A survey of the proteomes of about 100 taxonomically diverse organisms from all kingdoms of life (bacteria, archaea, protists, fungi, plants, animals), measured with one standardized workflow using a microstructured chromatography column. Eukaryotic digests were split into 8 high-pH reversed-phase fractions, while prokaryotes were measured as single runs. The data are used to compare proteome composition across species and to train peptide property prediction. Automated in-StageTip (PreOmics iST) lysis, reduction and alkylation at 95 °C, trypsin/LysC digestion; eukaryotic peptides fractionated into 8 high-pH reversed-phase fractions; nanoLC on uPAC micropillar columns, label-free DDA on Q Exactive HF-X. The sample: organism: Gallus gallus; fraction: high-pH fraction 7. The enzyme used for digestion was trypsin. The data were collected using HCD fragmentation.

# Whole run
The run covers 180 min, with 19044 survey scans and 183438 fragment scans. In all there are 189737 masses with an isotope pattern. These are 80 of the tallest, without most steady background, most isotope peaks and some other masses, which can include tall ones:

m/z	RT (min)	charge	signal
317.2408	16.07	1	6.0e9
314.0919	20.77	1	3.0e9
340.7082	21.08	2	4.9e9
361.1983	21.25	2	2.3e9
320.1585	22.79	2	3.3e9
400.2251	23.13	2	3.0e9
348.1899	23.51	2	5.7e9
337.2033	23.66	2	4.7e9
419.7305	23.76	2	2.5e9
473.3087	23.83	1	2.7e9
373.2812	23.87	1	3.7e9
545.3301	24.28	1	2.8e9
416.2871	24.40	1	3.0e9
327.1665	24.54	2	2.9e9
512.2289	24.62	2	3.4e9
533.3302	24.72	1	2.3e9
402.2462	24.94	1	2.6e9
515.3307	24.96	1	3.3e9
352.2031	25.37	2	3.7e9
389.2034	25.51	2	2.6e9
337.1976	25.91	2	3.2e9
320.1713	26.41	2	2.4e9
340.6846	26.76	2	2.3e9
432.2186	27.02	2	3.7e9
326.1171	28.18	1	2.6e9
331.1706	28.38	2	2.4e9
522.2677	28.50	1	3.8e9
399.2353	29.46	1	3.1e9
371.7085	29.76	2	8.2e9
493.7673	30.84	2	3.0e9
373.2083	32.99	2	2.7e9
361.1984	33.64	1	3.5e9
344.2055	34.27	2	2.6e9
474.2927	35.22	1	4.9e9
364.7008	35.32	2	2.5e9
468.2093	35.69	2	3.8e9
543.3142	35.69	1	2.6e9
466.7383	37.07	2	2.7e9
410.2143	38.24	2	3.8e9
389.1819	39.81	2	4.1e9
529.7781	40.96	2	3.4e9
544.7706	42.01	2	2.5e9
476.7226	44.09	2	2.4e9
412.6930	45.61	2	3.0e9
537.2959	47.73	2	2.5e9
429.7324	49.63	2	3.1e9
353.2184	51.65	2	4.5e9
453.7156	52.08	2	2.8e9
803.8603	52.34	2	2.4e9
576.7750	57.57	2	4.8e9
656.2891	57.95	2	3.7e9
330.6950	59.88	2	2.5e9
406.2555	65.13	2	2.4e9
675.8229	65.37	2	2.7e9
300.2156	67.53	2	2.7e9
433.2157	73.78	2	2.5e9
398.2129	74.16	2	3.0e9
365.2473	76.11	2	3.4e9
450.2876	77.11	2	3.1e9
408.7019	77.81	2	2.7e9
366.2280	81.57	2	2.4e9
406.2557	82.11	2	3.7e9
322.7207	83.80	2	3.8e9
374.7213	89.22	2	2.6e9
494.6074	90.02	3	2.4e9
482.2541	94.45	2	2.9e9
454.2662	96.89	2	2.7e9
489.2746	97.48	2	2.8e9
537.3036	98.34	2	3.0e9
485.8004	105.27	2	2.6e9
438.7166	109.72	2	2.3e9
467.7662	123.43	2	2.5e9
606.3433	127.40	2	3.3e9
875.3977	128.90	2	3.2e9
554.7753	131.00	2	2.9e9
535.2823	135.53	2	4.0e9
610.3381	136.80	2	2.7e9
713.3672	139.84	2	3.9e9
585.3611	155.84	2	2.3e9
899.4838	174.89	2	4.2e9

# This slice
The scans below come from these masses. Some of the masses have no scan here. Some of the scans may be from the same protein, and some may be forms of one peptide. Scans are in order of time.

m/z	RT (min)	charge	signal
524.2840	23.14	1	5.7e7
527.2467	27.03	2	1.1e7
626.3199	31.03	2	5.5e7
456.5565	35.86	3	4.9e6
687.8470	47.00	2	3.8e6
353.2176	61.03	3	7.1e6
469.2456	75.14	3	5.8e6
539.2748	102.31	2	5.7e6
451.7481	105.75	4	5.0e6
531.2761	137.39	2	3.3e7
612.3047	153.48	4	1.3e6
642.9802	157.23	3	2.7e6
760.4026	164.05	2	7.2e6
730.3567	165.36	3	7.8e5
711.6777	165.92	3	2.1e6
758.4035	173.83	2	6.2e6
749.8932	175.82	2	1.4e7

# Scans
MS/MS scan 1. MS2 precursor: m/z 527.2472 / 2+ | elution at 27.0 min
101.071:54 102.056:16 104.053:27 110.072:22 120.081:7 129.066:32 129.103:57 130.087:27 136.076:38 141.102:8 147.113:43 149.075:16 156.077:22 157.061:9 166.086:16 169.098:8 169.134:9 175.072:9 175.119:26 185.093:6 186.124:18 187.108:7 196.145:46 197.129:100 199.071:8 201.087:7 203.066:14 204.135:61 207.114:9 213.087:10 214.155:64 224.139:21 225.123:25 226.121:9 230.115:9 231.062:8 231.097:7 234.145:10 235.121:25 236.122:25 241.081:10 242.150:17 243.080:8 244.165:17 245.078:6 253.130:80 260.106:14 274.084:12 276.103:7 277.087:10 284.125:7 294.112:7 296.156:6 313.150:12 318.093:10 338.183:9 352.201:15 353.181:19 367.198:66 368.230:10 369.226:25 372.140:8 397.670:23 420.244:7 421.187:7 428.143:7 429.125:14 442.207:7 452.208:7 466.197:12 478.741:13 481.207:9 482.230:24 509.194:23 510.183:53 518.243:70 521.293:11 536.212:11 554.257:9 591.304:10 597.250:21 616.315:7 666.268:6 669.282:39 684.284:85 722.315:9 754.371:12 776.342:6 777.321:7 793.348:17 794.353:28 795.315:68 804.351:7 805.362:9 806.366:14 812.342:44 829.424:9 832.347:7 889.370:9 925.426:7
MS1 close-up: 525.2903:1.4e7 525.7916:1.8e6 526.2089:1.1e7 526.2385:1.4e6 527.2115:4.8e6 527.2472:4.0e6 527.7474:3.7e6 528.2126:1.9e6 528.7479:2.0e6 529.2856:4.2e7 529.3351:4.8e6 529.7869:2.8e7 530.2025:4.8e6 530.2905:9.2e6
ID: QIQSDDYGK (confidence 99%)
Source protein: Spectrin beta chain (SPTBN1, A0A1D5P797)
Peak identities:
mz,ion
684.284,y6
518.243,p-H2O^2
795.315,y7-NH3
367.198,y3
214.155,a2
204.135,y2
129.103,y1-H2O
101.071,a1
812.342,y7
147.113,y1
669.282,b6-H2O
136.076,imm. Y
130.087,y1-NH3
225.123,b2-NH3
482.230,y4
397.670,y7-H2O^2
597.250,y5
224.139,b2-H2O
353.181,b3-NH3
186.124,y2-H2O
242.150,b2
352.201,b3-H2O
203.066,int(SD)
318.093,int(SDD)
175.072,int(SD-CO)
554.257,b5-H2O
889.370,b8-H2O
231.062,int(DD)
925.426,y8
187.108,y2-NH3
832.347,b7-H2O
666.268,y6-H2O

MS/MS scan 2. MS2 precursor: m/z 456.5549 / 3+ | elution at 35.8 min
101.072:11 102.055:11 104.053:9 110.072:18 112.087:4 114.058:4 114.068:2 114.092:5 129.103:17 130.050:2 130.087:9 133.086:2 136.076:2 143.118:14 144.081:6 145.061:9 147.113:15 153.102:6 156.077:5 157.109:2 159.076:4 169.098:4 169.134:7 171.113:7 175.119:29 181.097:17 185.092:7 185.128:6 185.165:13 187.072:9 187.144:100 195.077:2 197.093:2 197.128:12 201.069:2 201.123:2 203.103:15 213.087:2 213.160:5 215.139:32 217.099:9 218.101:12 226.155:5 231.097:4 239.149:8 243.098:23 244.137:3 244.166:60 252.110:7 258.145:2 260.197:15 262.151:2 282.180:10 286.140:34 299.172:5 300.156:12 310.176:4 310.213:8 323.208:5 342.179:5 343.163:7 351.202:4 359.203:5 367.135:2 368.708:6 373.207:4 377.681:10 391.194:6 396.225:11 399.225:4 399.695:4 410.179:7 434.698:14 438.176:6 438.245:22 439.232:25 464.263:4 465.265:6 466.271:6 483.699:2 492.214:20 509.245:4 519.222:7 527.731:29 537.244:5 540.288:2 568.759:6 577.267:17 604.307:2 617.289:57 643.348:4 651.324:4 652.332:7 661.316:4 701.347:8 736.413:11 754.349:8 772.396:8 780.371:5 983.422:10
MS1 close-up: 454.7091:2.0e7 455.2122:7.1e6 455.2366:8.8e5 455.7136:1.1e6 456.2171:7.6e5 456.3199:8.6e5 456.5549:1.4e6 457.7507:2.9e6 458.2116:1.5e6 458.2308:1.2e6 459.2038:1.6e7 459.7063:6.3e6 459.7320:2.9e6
ID: TLVADNHPESER (confidence 99%)
Source protein: Spectrin beta chain (SPTBN1, A0A1D5P797)
Peak identities:
mz,ion
187.144,a2
617.289,y5
286.140,int(VAD)
215.139,b2
175.119,y1
527.731,y9^2
492.214,y8^2
110.072,imm. H
577.267,y10^2
434.698,y7^2
197.128,b2-H2O
102.055,imm. E
983.422,y8
377.681,y6^2
754.349,y6
252.110,y4-NH3^2
519.222,y9-NH3^2
568.759,y10-NH3^2
438.176,int(ADNH)
391.194,y3
399.225,int(LVAD)
112.087,imm. R-NH3
157.109,y1-H2O
367.135,int(DNH)
483.699,y8-NH3^2

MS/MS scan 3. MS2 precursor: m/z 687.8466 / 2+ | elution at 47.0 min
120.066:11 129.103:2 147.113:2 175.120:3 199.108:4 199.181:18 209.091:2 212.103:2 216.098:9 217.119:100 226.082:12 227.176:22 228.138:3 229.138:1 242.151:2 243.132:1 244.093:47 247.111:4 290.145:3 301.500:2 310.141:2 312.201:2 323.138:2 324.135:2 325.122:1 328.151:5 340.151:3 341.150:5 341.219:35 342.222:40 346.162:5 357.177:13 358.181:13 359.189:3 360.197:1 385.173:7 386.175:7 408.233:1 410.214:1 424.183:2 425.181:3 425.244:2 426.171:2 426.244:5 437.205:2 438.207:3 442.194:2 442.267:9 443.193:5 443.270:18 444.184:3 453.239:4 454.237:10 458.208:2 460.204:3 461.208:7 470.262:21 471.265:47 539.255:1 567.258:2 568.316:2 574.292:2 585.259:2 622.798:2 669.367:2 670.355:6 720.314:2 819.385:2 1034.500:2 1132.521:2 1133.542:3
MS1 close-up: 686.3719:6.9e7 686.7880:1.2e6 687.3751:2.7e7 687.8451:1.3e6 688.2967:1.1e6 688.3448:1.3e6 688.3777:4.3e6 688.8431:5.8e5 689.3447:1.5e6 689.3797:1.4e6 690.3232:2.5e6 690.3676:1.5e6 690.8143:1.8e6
ID: not identified

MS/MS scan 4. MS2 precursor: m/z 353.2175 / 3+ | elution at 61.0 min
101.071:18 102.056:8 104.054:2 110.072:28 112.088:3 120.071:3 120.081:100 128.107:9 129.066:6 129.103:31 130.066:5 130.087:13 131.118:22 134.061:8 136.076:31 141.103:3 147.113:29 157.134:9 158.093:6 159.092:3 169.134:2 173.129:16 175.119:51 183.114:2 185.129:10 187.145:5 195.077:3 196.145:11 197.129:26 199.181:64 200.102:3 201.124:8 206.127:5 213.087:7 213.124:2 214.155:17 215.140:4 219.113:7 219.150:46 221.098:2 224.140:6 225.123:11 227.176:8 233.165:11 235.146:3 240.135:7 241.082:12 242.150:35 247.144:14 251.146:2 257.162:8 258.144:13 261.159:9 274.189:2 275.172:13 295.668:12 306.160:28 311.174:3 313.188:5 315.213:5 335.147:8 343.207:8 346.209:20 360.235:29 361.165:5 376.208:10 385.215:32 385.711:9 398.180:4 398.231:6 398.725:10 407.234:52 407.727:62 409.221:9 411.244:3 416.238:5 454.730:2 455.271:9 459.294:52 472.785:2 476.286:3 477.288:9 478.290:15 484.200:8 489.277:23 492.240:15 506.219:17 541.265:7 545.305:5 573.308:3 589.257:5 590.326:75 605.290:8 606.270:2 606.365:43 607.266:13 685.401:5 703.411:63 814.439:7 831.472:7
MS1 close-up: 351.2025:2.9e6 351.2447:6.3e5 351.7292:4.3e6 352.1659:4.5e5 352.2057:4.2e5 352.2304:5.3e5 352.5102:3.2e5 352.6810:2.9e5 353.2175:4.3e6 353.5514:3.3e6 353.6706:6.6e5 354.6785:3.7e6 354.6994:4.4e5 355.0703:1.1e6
ID: LLQLTEK[Carbamidomethyl]R (confidence 75%)
Source protein: Spectrin beta chain (SPTBN1, A0A1D5P797), if the peptide is right
Peak identities:
mz,ion
590.326,y4
199.181,a2
703.411,y5
407.727,y6-NH3^2
407.234,y6-H2O^2
175.119,y1
360.235,y2
489.277,y3
101.071,imm. Q
295.668,y4^2
227.176,b2
102.056,imm. E
343.207,y2-NH3
831.472,y6
814.439,y6-NH3
158.093,y1-NH3
416.238,y6^2
685.401,y5-H2O
112.088,imm. R-NH3
472.785,y7^2

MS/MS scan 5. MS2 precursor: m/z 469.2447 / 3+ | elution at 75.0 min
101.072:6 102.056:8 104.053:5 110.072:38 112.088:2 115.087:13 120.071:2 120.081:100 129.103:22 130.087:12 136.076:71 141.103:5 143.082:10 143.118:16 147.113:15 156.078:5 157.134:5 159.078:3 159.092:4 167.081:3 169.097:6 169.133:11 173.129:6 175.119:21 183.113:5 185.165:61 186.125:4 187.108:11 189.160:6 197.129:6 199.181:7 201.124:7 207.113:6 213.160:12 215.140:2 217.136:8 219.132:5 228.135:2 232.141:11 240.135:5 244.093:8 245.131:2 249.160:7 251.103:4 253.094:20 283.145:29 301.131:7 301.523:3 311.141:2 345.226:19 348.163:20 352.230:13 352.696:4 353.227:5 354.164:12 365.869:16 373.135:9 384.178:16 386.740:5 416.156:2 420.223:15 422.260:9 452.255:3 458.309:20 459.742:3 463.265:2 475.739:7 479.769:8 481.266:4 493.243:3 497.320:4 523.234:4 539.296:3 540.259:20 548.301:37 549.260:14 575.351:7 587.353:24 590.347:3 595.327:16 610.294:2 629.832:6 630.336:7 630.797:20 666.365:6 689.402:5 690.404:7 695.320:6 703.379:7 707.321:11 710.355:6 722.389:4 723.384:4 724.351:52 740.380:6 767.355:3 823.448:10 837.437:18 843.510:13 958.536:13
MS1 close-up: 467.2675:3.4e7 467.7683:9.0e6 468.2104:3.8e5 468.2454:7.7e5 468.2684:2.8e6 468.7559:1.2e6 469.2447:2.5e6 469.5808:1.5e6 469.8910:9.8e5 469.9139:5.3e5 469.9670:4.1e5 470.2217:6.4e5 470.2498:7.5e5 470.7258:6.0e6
ID: FYHDAK[Carbamidomethyl]EILGR (confidence 90%)
Source protein: Spectrin beta chain (SPTBN1, A0A1D5P797)
Peak identities:
mz,ion
120.081,imm. F
136.076,imm. Y
110.072,imm. H
548.301,y9^2
283.145,a2
587.353,y5
175.119,y1
458.309,y4
345.226,y3
365.869,y9^3
420.223,y10^3
843.510,y7
958.536,y8
232.141,y2
422.260,y7^2
102.056,imm. E
479.769,y8^2
630.336,y10^2 iso1
629.832,y10^2
386.740,y6^2
539.296,y9-H2O^2
311.141,b2
416.156,int(YHD)
112.088,imm. R-NH3

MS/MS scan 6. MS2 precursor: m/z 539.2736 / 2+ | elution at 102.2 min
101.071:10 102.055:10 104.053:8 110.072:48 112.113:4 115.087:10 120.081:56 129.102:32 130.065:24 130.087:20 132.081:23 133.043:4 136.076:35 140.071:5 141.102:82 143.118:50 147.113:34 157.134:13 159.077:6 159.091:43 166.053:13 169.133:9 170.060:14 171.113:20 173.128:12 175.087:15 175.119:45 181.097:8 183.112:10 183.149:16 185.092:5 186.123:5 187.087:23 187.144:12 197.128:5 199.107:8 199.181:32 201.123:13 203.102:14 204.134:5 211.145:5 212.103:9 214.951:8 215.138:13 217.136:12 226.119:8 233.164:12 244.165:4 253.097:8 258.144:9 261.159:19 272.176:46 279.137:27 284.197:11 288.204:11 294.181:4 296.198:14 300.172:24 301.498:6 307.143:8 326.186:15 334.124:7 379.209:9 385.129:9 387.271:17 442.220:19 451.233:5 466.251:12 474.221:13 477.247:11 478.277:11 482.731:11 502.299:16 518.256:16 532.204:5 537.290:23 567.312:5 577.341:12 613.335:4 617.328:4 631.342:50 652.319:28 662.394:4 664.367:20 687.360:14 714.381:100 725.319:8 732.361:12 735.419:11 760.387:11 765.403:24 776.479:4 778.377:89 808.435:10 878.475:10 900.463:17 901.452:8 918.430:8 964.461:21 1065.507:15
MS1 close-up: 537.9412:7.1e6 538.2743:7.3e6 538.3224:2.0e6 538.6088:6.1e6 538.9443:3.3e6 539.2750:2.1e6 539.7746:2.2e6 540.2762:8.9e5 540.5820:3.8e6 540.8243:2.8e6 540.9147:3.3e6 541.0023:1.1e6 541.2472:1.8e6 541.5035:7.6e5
ID: LWM[Oxidation]EDVIR (confidence 98%)
Source protein: Spectrin beta chain (SPTBN1, A0A1D5P797) (or a close relative)
Peak identities:
mz,ion
714.381,y6-CH4SO
778.377,y6
631.342,y5
272.176,a2
175.119,y1
159.091,imm. W
300.172,b2
964.461,y7
387.271,y3
900.463,y7-CH4SO
502.299,y4
474.221,y7-NH3^2
288.204,y2
482.731,y7^2
102.055,imm. E
104.053,imm. M
613.335,y5-H2O

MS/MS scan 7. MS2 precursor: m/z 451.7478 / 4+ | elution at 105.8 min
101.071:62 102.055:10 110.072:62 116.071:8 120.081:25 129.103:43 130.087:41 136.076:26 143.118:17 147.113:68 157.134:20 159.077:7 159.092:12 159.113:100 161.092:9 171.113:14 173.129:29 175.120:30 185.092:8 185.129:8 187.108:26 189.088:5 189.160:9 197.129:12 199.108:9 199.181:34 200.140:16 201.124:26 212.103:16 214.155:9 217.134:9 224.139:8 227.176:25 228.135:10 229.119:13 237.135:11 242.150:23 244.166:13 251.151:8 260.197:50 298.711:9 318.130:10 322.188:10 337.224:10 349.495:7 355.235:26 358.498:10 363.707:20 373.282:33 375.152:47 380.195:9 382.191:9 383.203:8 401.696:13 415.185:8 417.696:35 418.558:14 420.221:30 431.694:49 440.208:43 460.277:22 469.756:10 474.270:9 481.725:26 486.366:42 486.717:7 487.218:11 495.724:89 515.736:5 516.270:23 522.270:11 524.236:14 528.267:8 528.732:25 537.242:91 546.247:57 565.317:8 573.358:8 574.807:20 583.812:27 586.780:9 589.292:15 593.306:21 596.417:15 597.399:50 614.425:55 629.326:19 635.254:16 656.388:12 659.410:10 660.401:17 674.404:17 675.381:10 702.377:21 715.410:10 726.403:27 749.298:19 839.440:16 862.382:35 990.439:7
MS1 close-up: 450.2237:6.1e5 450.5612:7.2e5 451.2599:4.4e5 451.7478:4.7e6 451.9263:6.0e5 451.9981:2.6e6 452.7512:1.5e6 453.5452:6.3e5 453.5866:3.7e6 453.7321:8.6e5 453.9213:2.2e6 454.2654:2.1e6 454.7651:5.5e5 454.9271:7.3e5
ID: STDHGHNLQTVQLLIK (confidence 99%)
Source protein: Spectrin beta chain (SPTBN1, A0A1D5P797)
Peak identities:
mz,ion
537.242,b10-H2O^2
495.724,b9^2
147.113,y1
110.072,imm. H
101.071,imm. Q
546.247,b10^2
614.425,y5
260.197,y2
597.399,y5-NH3
431.694,b8^2
375.152,b7^2
440.208,b12^3
129.103,y1-H2O
486.366,y4
130.087,y1-NH3
862.382,b8
199.181,int(LL-CO)
373.282,y3
173.129,int(TV-CO)
201.124,int(TV)
355.235,int(QLL)
227.176,int(LL)
242.150,int(LQ)
749.298,b7
635.254,b6
200.140,int(NL-CO)
318.130,b6^2
228.135,int(NL)
161.092,a2
214.155,int(LQ-CO)
586.780,b11-H2O^2
486.717,b9-H2O^2
990.439,b9
189.088,b2

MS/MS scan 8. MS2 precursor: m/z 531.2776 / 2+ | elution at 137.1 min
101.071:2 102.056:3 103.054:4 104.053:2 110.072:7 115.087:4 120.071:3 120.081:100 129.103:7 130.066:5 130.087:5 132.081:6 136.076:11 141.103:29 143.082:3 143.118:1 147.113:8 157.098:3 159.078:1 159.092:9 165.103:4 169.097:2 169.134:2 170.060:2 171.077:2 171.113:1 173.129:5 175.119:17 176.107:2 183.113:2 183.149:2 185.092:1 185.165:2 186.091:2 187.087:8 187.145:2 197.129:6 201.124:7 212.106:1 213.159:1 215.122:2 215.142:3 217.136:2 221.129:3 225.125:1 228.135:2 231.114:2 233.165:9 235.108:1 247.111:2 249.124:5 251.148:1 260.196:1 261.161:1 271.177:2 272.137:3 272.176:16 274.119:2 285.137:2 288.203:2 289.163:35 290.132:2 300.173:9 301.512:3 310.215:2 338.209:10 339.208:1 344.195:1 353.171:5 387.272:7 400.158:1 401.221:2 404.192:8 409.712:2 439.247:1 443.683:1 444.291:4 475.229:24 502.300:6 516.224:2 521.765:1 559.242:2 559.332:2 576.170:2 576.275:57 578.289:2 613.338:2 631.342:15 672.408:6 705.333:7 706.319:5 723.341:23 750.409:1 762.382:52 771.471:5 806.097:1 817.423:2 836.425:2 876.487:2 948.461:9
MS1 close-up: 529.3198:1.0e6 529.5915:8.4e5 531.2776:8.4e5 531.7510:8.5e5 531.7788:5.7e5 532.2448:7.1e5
Compared with scan 6, the neutral mass is about 15.99 Da lighter. Recurring here: scan 6's b2, y1, y2, y3, y4 and y5. Moved by the same mass: that scan's y6 to 762.382, y7 to 948.461.
ID: LWMEDVIR (confidence 98%)
Source protein: Spectrin beta chain (SPTBN1, A0A1D5P797) (or a close relative)
Peak identities:
mz,ion
762.382,y6
175.119,y1
272.176,a2
631.342,y5
948.461,y7
159.092,imm. W
300.173,b2
387.272,y3
502.300,y4
102.056,imm. E
288.203,y2
271.177,y2-NH3
104.053,imm. M

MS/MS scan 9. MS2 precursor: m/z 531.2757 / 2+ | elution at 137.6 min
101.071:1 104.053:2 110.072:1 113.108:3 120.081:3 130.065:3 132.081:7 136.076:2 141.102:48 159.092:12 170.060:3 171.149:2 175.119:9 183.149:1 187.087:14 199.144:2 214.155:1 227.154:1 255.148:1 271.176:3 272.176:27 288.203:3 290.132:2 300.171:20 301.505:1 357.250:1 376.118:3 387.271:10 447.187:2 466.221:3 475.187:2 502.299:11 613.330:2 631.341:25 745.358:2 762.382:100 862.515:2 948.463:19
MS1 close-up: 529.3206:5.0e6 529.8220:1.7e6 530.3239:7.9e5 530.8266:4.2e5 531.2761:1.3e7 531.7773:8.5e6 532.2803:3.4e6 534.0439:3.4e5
Same precursor as scan 8. The peaks in common include that scan's b2, y1, y2, y3, y4, y5, y6 and y7.
ID: LWMEDVIR (confidence 98%)
Source protein: Spectrin beta chain (SPTBN1, A0A1D5P797) (or a close relative)
Peak identities:
mz,ion
762.382,y6
272.176,a2
631.341,y5
300.171,b2
948.463,y7
159.092,imm. W
502.299,y4
387.271,y3
175.119,y1
466.221,y7-NH3^2
376.118,int(MED)
288.203,y2
271.176,y2-NH3
104.053,imm. M
475.187,int(MEDV)
613.330,y5-H2O
745.358,y6-NH3

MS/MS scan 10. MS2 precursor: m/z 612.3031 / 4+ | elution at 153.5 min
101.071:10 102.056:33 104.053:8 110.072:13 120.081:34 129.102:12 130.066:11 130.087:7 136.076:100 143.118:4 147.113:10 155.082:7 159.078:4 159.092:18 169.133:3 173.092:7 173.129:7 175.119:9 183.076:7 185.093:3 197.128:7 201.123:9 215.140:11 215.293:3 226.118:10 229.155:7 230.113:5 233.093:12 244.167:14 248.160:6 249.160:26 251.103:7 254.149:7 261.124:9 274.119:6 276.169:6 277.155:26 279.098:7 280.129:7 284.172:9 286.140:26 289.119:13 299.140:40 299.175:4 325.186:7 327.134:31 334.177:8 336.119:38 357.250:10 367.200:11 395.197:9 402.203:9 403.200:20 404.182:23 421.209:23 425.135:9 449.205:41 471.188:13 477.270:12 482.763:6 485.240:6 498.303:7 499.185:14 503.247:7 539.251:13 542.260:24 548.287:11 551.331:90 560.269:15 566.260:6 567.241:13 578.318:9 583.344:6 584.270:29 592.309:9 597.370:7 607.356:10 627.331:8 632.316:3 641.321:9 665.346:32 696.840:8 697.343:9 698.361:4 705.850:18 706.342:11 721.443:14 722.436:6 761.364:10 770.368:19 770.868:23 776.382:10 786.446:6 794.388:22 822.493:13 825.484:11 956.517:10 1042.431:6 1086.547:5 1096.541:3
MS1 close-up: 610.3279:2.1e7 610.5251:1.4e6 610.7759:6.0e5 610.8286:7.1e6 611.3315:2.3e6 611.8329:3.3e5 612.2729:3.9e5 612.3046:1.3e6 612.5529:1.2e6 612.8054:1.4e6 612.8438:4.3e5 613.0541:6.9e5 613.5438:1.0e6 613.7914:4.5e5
ID: EK[Carbamidomethyl]LTGLHQMWEELESTTQTK (confidence 50%); else EKLTGLH[Carbamidomethyl]QMWEELESTTQTK (confidence 15%); else E[Carbamidomethyl]KLTGLHQMWEELESTTQTK (confidence 5%)
The site of the modification is ambiguous.
Source protein: Spectrin beta chain (SPTBN1, A0A1D5P797), if the peptide is right
Peak identities for the first candidate:
mz,ion
102.056,a1
665.346,y6
770.868,b12^2 iso1
794.388,y7
770.368,b12^2
159.092,imm. W
705.850,b11^2
110.072,imm. H
129.102,y1-H2O
477.270,y4
548.287,b9^2
761.364,b12-H2O^2
147.113,y1
776.382,y7-H2O
101.071,imm. Q
578.318,y5
641.321,b10^2
697.343,b11-NH3^2
696.840,b11-H2O^2
104.053,imm. M
130.087,y1-NH3
482.763,b8^2
248.160,y2
632.316,b10-H2O^2

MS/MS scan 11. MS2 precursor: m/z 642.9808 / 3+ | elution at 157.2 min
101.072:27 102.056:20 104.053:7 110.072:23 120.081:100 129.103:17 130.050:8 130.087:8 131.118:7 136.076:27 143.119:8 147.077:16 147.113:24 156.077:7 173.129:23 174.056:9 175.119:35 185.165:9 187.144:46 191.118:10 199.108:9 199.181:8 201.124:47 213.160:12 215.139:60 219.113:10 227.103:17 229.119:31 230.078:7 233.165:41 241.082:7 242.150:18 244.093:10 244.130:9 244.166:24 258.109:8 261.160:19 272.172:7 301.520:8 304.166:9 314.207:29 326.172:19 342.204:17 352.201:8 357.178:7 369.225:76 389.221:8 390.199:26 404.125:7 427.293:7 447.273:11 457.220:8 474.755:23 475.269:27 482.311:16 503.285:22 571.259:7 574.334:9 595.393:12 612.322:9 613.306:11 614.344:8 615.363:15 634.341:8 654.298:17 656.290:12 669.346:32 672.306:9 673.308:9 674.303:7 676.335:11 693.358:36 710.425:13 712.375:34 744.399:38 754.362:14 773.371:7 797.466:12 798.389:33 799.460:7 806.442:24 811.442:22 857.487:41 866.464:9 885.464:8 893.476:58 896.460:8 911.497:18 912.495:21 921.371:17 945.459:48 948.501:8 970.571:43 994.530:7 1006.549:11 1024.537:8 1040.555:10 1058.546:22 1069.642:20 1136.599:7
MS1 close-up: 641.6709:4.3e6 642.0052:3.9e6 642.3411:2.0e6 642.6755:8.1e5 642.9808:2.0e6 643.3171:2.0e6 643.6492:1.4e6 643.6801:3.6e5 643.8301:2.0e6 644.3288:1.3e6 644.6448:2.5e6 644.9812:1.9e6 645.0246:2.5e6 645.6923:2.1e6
ID: FLQDC[Carbamidomethyl]QELSLW[Trp->Kynurenin]INEK (confidence 90%)
Source protein: Spectrin beta chain (SPTBN1, A0A1D5P797)
Peak identities:
mz,ion
120.081,imm. F
893.476,y7
233.165,a2
693.358,y5
314.207,int(LSL)
101.072,imm. Q
390.199,y3
806.442,y6
147.113,y1
503.285,y4
102.056,imm. E
261.160,b2
921.371,b7
129.103,y1-H2O
1006.549,y8
676.335,y5-NH3
130.087,y1-NH3
389.221,b3
357.178,int(LQD)
404.125,int(QDC[Carbamidomethyl])

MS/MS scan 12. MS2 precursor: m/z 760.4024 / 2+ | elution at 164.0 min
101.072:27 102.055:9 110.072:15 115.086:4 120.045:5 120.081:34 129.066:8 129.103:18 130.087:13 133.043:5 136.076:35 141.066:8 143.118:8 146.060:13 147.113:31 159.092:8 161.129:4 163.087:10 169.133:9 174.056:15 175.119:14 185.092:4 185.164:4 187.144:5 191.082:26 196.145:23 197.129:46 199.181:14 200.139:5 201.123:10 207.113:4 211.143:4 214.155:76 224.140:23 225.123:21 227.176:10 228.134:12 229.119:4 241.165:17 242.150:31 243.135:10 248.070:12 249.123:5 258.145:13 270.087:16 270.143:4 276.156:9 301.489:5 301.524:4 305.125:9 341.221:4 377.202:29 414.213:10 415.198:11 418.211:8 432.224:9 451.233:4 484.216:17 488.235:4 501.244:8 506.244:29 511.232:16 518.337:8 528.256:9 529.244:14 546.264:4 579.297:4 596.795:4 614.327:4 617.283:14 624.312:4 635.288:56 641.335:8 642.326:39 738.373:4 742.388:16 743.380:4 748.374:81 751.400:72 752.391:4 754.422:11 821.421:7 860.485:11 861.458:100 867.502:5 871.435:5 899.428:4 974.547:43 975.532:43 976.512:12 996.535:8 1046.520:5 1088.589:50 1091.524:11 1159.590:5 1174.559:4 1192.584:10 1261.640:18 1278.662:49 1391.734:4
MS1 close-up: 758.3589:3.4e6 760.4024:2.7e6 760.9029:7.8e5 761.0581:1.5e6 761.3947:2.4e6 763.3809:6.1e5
ID: QLW[Trp->Kynurenin]NLLIEETEK (confidence 90%)
Source protein: Spectrin beta chain (SPTBN1, A0A1D5P797)
Peak identities:
mz,ion
861.458,y7
748.374,y6
214.155,a2
751.400,p-H2O^2
635.288,y5
1088.589,y9
1278.662,y10
974.547,y8
642.326,b5-NH3
242.150,b2
147.113,y1
506.244,y4
377.202,y3
101.072,a1
224.140,b2-H2O
225.123,b2-NH3
129.103,y1-H2O
1261.640,y10-NH3
199.181,int(LL-CO)
529.244,b4-NH3
617.283,y5-H2O
258.145,y2-H2O
130.087,y1-NH3
228.134,int(NL)
754.422,b6-H2O
415.198,b3-NH3
227.176,int(LL)
414.213,b3-H2O
243.135,int(IE)
432.224,b3
276.156,y2
305.125,int(W[Trp->Kynurenin]N)
102.055,imm. E
528.256,b4-H2O
418.211,int(LW[Trp->Kynurenin]N)
641.335,b5-H2O
159.092,imm. W
200.139,int(NL-CO)
867.502,b7-H2O
488.235,y4-H2O
1391.734,y11
546.264,b4
341.221,int(NLL)

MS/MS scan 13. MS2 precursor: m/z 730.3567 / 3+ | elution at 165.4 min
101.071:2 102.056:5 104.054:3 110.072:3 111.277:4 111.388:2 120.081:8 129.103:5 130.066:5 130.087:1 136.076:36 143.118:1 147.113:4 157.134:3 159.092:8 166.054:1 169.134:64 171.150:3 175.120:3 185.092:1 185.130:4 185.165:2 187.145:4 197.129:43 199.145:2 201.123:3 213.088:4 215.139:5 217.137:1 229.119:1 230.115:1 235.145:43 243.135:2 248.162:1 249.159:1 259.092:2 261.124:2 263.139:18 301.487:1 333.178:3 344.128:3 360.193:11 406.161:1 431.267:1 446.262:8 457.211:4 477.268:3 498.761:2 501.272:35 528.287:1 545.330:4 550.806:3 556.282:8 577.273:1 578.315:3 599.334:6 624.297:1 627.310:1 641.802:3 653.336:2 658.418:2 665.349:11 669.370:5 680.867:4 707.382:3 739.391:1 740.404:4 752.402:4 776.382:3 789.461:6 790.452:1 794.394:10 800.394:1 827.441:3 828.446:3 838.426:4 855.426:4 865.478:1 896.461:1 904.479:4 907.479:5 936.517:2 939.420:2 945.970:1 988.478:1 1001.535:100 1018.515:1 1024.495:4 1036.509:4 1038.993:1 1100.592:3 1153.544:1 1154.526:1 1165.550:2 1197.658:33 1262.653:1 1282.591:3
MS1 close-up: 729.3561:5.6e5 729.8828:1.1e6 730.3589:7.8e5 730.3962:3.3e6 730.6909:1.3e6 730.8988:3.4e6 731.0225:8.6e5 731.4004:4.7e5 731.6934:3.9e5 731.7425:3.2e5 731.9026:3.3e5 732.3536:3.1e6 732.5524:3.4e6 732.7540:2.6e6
ID: LTGLH[Carbamidomethyl]QMWEELESTTQTK (confidence 65%)
Source protein: Spectrin beta chain (SPTBN1, A0A1D5P797), if the peptide is right
Peak identities:
mz,ion
197.129,b2-H2O
665.349,y6
794.394,y7
159.092,imm. W
215.139,b2
102.056,imm. E
129.103,y1-H2O
907.479,y8
187.145,a2
147.113,y1
838.426,b7
1036.509,y9
1024.495,b8
110.072,imm. H
641.802,b10^2
477.268,y4
333.178,y6^2
1282.591,b10
707.382,b6
776.382,y7-H2O
104.054,imm. M
578.315,y5
101.071,imm. Q
1165.550,y10
1153.544,b9
130.087,y1-NH3
248.162,y2
577.273,b9^2
1018.515,y9-H2O

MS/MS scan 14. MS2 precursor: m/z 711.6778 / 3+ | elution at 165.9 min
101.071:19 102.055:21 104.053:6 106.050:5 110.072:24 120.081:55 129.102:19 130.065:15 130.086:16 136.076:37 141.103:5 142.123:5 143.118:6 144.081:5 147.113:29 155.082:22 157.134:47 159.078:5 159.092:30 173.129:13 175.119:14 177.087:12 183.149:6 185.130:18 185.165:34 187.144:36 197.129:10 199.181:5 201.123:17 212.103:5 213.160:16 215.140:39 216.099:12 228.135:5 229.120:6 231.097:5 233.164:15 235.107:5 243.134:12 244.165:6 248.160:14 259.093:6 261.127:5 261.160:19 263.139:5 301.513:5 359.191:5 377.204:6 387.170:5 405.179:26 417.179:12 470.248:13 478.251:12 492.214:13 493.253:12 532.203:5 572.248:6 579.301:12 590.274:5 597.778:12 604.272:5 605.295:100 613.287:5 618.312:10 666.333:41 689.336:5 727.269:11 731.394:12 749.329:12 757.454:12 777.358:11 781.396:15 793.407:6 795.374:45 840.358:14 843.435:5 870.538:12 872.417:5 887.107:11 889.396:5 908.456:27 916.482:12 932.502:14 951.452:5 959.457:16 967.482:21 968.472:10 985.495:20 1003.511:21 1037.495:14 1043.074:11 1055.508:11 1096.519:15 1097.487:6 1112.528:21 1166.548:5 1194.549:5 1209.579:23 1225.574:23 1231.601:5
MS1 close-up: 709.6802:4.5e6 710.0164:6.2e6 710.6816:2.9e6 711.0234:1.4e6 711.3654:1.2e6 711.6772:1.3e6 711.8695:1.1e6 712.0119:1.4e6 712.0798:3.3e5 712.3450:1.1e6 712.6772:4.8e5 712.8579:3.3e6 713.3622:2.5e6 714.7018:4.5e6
ID: LTGLHQMWEELESTTQ[Deamidated]TK (confidence 99%)
Source protein: Spectrin beta chain (SPTBN1, A0A1D5P797)
Peak identities:
mz,ion
795.374,y7
666.333,y6
215.140,b2
187.144,a2
159.092,imm. W
147.113,y1
908.456,y8
110.072,imm. H
1225.574,b10
102.055,imm. E
967.482,b8
129.102,y1-H2O
101.071,imm. Q
130.086,y1-NH3
781.396,b7
1096.519,b9
248.160,y2
1037.495,y9
478.251,y4
579.301,y5
777.358,y7-H2O
197.129,b2-H2O
244.165,a3
377.204,y3
104.053,imm. M
613.287,b10^2
1166.548,y10
604.272,b10-H2O^2
359.191,y3-H2O

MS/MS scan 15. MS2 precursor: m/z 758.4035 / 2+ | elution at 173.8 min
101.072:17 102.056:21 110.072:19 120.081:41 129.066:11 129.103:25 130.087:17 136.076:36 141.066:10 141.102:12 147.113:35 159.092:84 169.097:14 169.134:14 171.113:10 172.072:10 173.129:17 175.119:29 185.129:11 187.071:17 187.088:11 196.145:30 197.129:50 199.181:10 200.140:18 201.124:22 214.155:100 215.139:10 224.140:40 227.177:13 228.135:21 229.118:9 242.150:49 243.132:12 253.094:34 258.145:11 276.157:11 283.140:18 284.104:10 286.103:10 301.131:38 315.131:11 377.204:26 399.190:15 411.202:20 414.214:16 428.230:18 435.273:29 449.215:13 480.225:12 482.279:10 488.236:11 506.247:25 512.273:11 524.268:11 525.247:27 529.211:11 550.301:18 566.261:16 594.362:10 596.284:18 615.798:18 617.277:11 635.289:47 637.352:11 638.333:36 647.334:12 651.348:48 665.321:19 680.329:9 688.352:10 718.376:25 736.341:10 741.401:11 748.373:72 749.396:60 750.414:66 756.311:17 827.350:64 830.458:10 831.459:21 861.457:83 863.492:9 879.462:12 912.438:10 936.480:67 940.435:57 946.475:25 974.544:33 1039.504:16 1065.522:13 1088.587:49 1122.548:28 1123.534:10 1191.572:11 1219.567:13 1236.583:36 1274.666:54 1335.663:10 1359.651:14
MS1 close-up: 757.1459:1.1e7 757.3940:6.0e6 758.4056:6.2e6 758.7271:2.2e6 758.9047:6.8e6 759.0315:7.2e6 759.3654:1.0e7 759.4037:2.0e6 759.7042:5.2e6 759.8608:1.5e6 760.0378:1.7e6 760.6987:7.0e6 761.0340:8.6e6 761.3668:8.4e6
Compared with scan 12, this peptide measures about 4.00 Da lighter. Recurring here: that scan's y2, y3, y4, y5, y6, y7, y8 and y9. Shifted by that mass: scan 12's b3 to 428.230, y10 to 1274.666.
ID: QLWNLLIEETEK (confidence 99%)
Source protein: Spectrin beta chain (SPTBN1, A0A1D5P797)
Peak identities:
mz,ion
214.155,a2
159.092,imm. W
861.457,y7
748.373,y6
749.396,p-H2O^2
1274.666,y10
1088.587,y9
242.150,b2
635.289,y5
224.140,b2-H2O
638.333,b5-NH3
147.113,y1
974.544,y8
525.247,b4-NH3
377.204,y3
129.103,y1-H2O
506.247,y4
102.056,imm. E
411.202,b3-NH3
428.230,b3
101.072,a1
130.087,y1-NH3
414.214,int(LWN)
524.268,b4-H2O
258.145,y2-H2O
637.352,b5-H2O
276.157,y2
617.277,y5-H2O
488.236,y4-H2O

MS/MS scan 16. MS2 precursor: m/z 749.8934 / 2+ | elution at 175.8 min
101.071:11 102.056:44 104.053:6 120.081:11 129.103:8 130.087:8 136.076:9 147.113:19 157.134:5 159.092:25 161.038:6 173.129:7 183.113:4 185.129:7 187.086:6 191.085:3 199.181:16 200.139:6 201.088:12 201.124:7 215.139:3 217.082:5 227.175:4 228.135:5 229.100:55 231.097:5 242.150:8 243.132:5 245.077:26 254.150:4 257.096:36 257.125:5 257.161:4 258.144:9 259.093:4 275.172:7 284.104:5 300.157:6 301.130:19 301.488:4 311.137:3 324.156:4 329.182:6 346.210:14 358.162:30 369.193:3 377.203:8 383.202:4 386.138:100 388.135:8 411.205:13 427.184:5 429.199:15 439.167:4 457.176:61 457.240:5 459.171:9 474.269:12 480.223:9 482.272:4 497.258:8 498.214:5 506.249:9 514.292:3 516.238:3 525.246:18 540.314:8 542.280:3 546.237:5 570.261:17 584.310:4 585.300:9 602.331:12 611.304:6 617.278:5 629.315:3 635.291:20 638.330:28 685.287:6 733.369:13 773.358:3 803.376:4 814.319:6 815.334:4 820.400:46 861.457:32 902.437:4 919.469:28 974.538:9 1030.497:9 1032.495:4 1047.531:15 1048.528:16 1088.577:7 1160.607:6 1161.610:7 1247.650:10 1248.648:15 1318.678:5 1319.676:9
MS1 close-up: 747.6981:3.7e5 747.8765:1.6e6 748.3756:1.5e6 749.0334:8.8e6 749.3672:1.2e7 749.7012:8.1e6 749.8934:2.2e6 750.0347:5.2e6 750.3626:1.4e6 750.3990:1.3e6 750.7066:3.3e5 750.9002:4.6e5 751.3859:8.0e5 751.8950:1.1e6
Compared with scan 15, this peptide measures about 17.02 Da lighter. The peaks in common include that scan's y1, y3, y4, y5, y7, y8 and y9. Shifted by that mass: scan 15's b3 to 411.205.
ID: [Gln->pyro-Glu]-QLWNLLIEETEK (confidence 99%)
Source protein: Spectrin beta chain (SPTBN1, A0A1D5P797)
Peak identities:
mz,ion
102.056,imm. E
861.457,y7
638.330,b5
159.092,imm. W
635.291,y5
147.113,y1
525.246,b4
411.205,b3
101.071,imm. Q
506.249,y4
258.144,y2-H2O
974.538,y8
130.087,y1-NH3
129.103,y1-H2O
377.203,y3
1088.577,y9
617.278,y5-H2O
629.315,y10-NH3^2

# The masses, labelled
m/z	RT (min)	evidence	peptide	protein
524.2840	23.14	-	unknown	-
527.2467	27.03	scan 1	QIQSDDYGK	SPTBN1
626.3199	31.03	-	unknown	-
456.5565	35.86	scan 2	TLVADNHPESER	SPTBN1
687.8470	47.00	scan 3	unknown	-
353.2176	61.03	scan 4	LLQLTEK[Carbamidomethyl]R (uncertain)	SPTBN1, if the peptide is right
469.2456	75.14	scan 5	FYHDAK[Carbamidomethyl]EILGR	SPTBN1
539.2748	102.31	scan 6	LWM[Oxidation]EDVIR	SPTBN1 (or a close relative)
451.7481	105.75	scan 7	STDHGHNLQTVQLLIK	SPTBN1
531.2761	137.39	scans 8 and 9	LWMEDVIR	SPTBN1 (or a close relative)
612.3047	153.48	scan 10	EK[Carbamidomethyl]LTGLHQMWEELESTTQTK (uncertain)	SPTBN1, if the peptide is right
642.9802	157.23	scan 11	FLQDC[Carbamidomethyl]QELSLW[Trp->Kynurenin]INEK	SPTBN1
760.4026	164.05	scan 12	QLW[Trp->Kynurenin]NLLIEETEK	SPTBN1
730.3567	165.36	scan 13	LTGLH[Carbamidomethyl]QMWEELESTTQTK (uncertain)	SPTBN1, if the peptide is right
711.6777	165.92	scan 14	LTGLHQMWEELESTTQ[Deamidated]TK	SPTBN1
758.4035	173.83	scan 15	QLWNLLIEETEK	SPTBN1
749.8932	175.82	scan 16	[Gln->pyro-Glu]-QLWNLLIEETEK	SPTBN1

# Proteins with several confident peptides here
- Scans 1, 2, 5, 6, 7, 8, 9, 11, 12, 14, 15 and 16: 8 peptides of Spectrin beta chain (SPTBN1, A0A1D5P797). These scans cover residues 1267-1281, 1342-1359, 1389-1397, 1497-1512, 1558-1569, 1643-1654, 1796-1806 and 1911-1918 of its 2349 residues. 1 of the peptides could also come from a close relative. Scans 4, 10 and 13 may belong here too.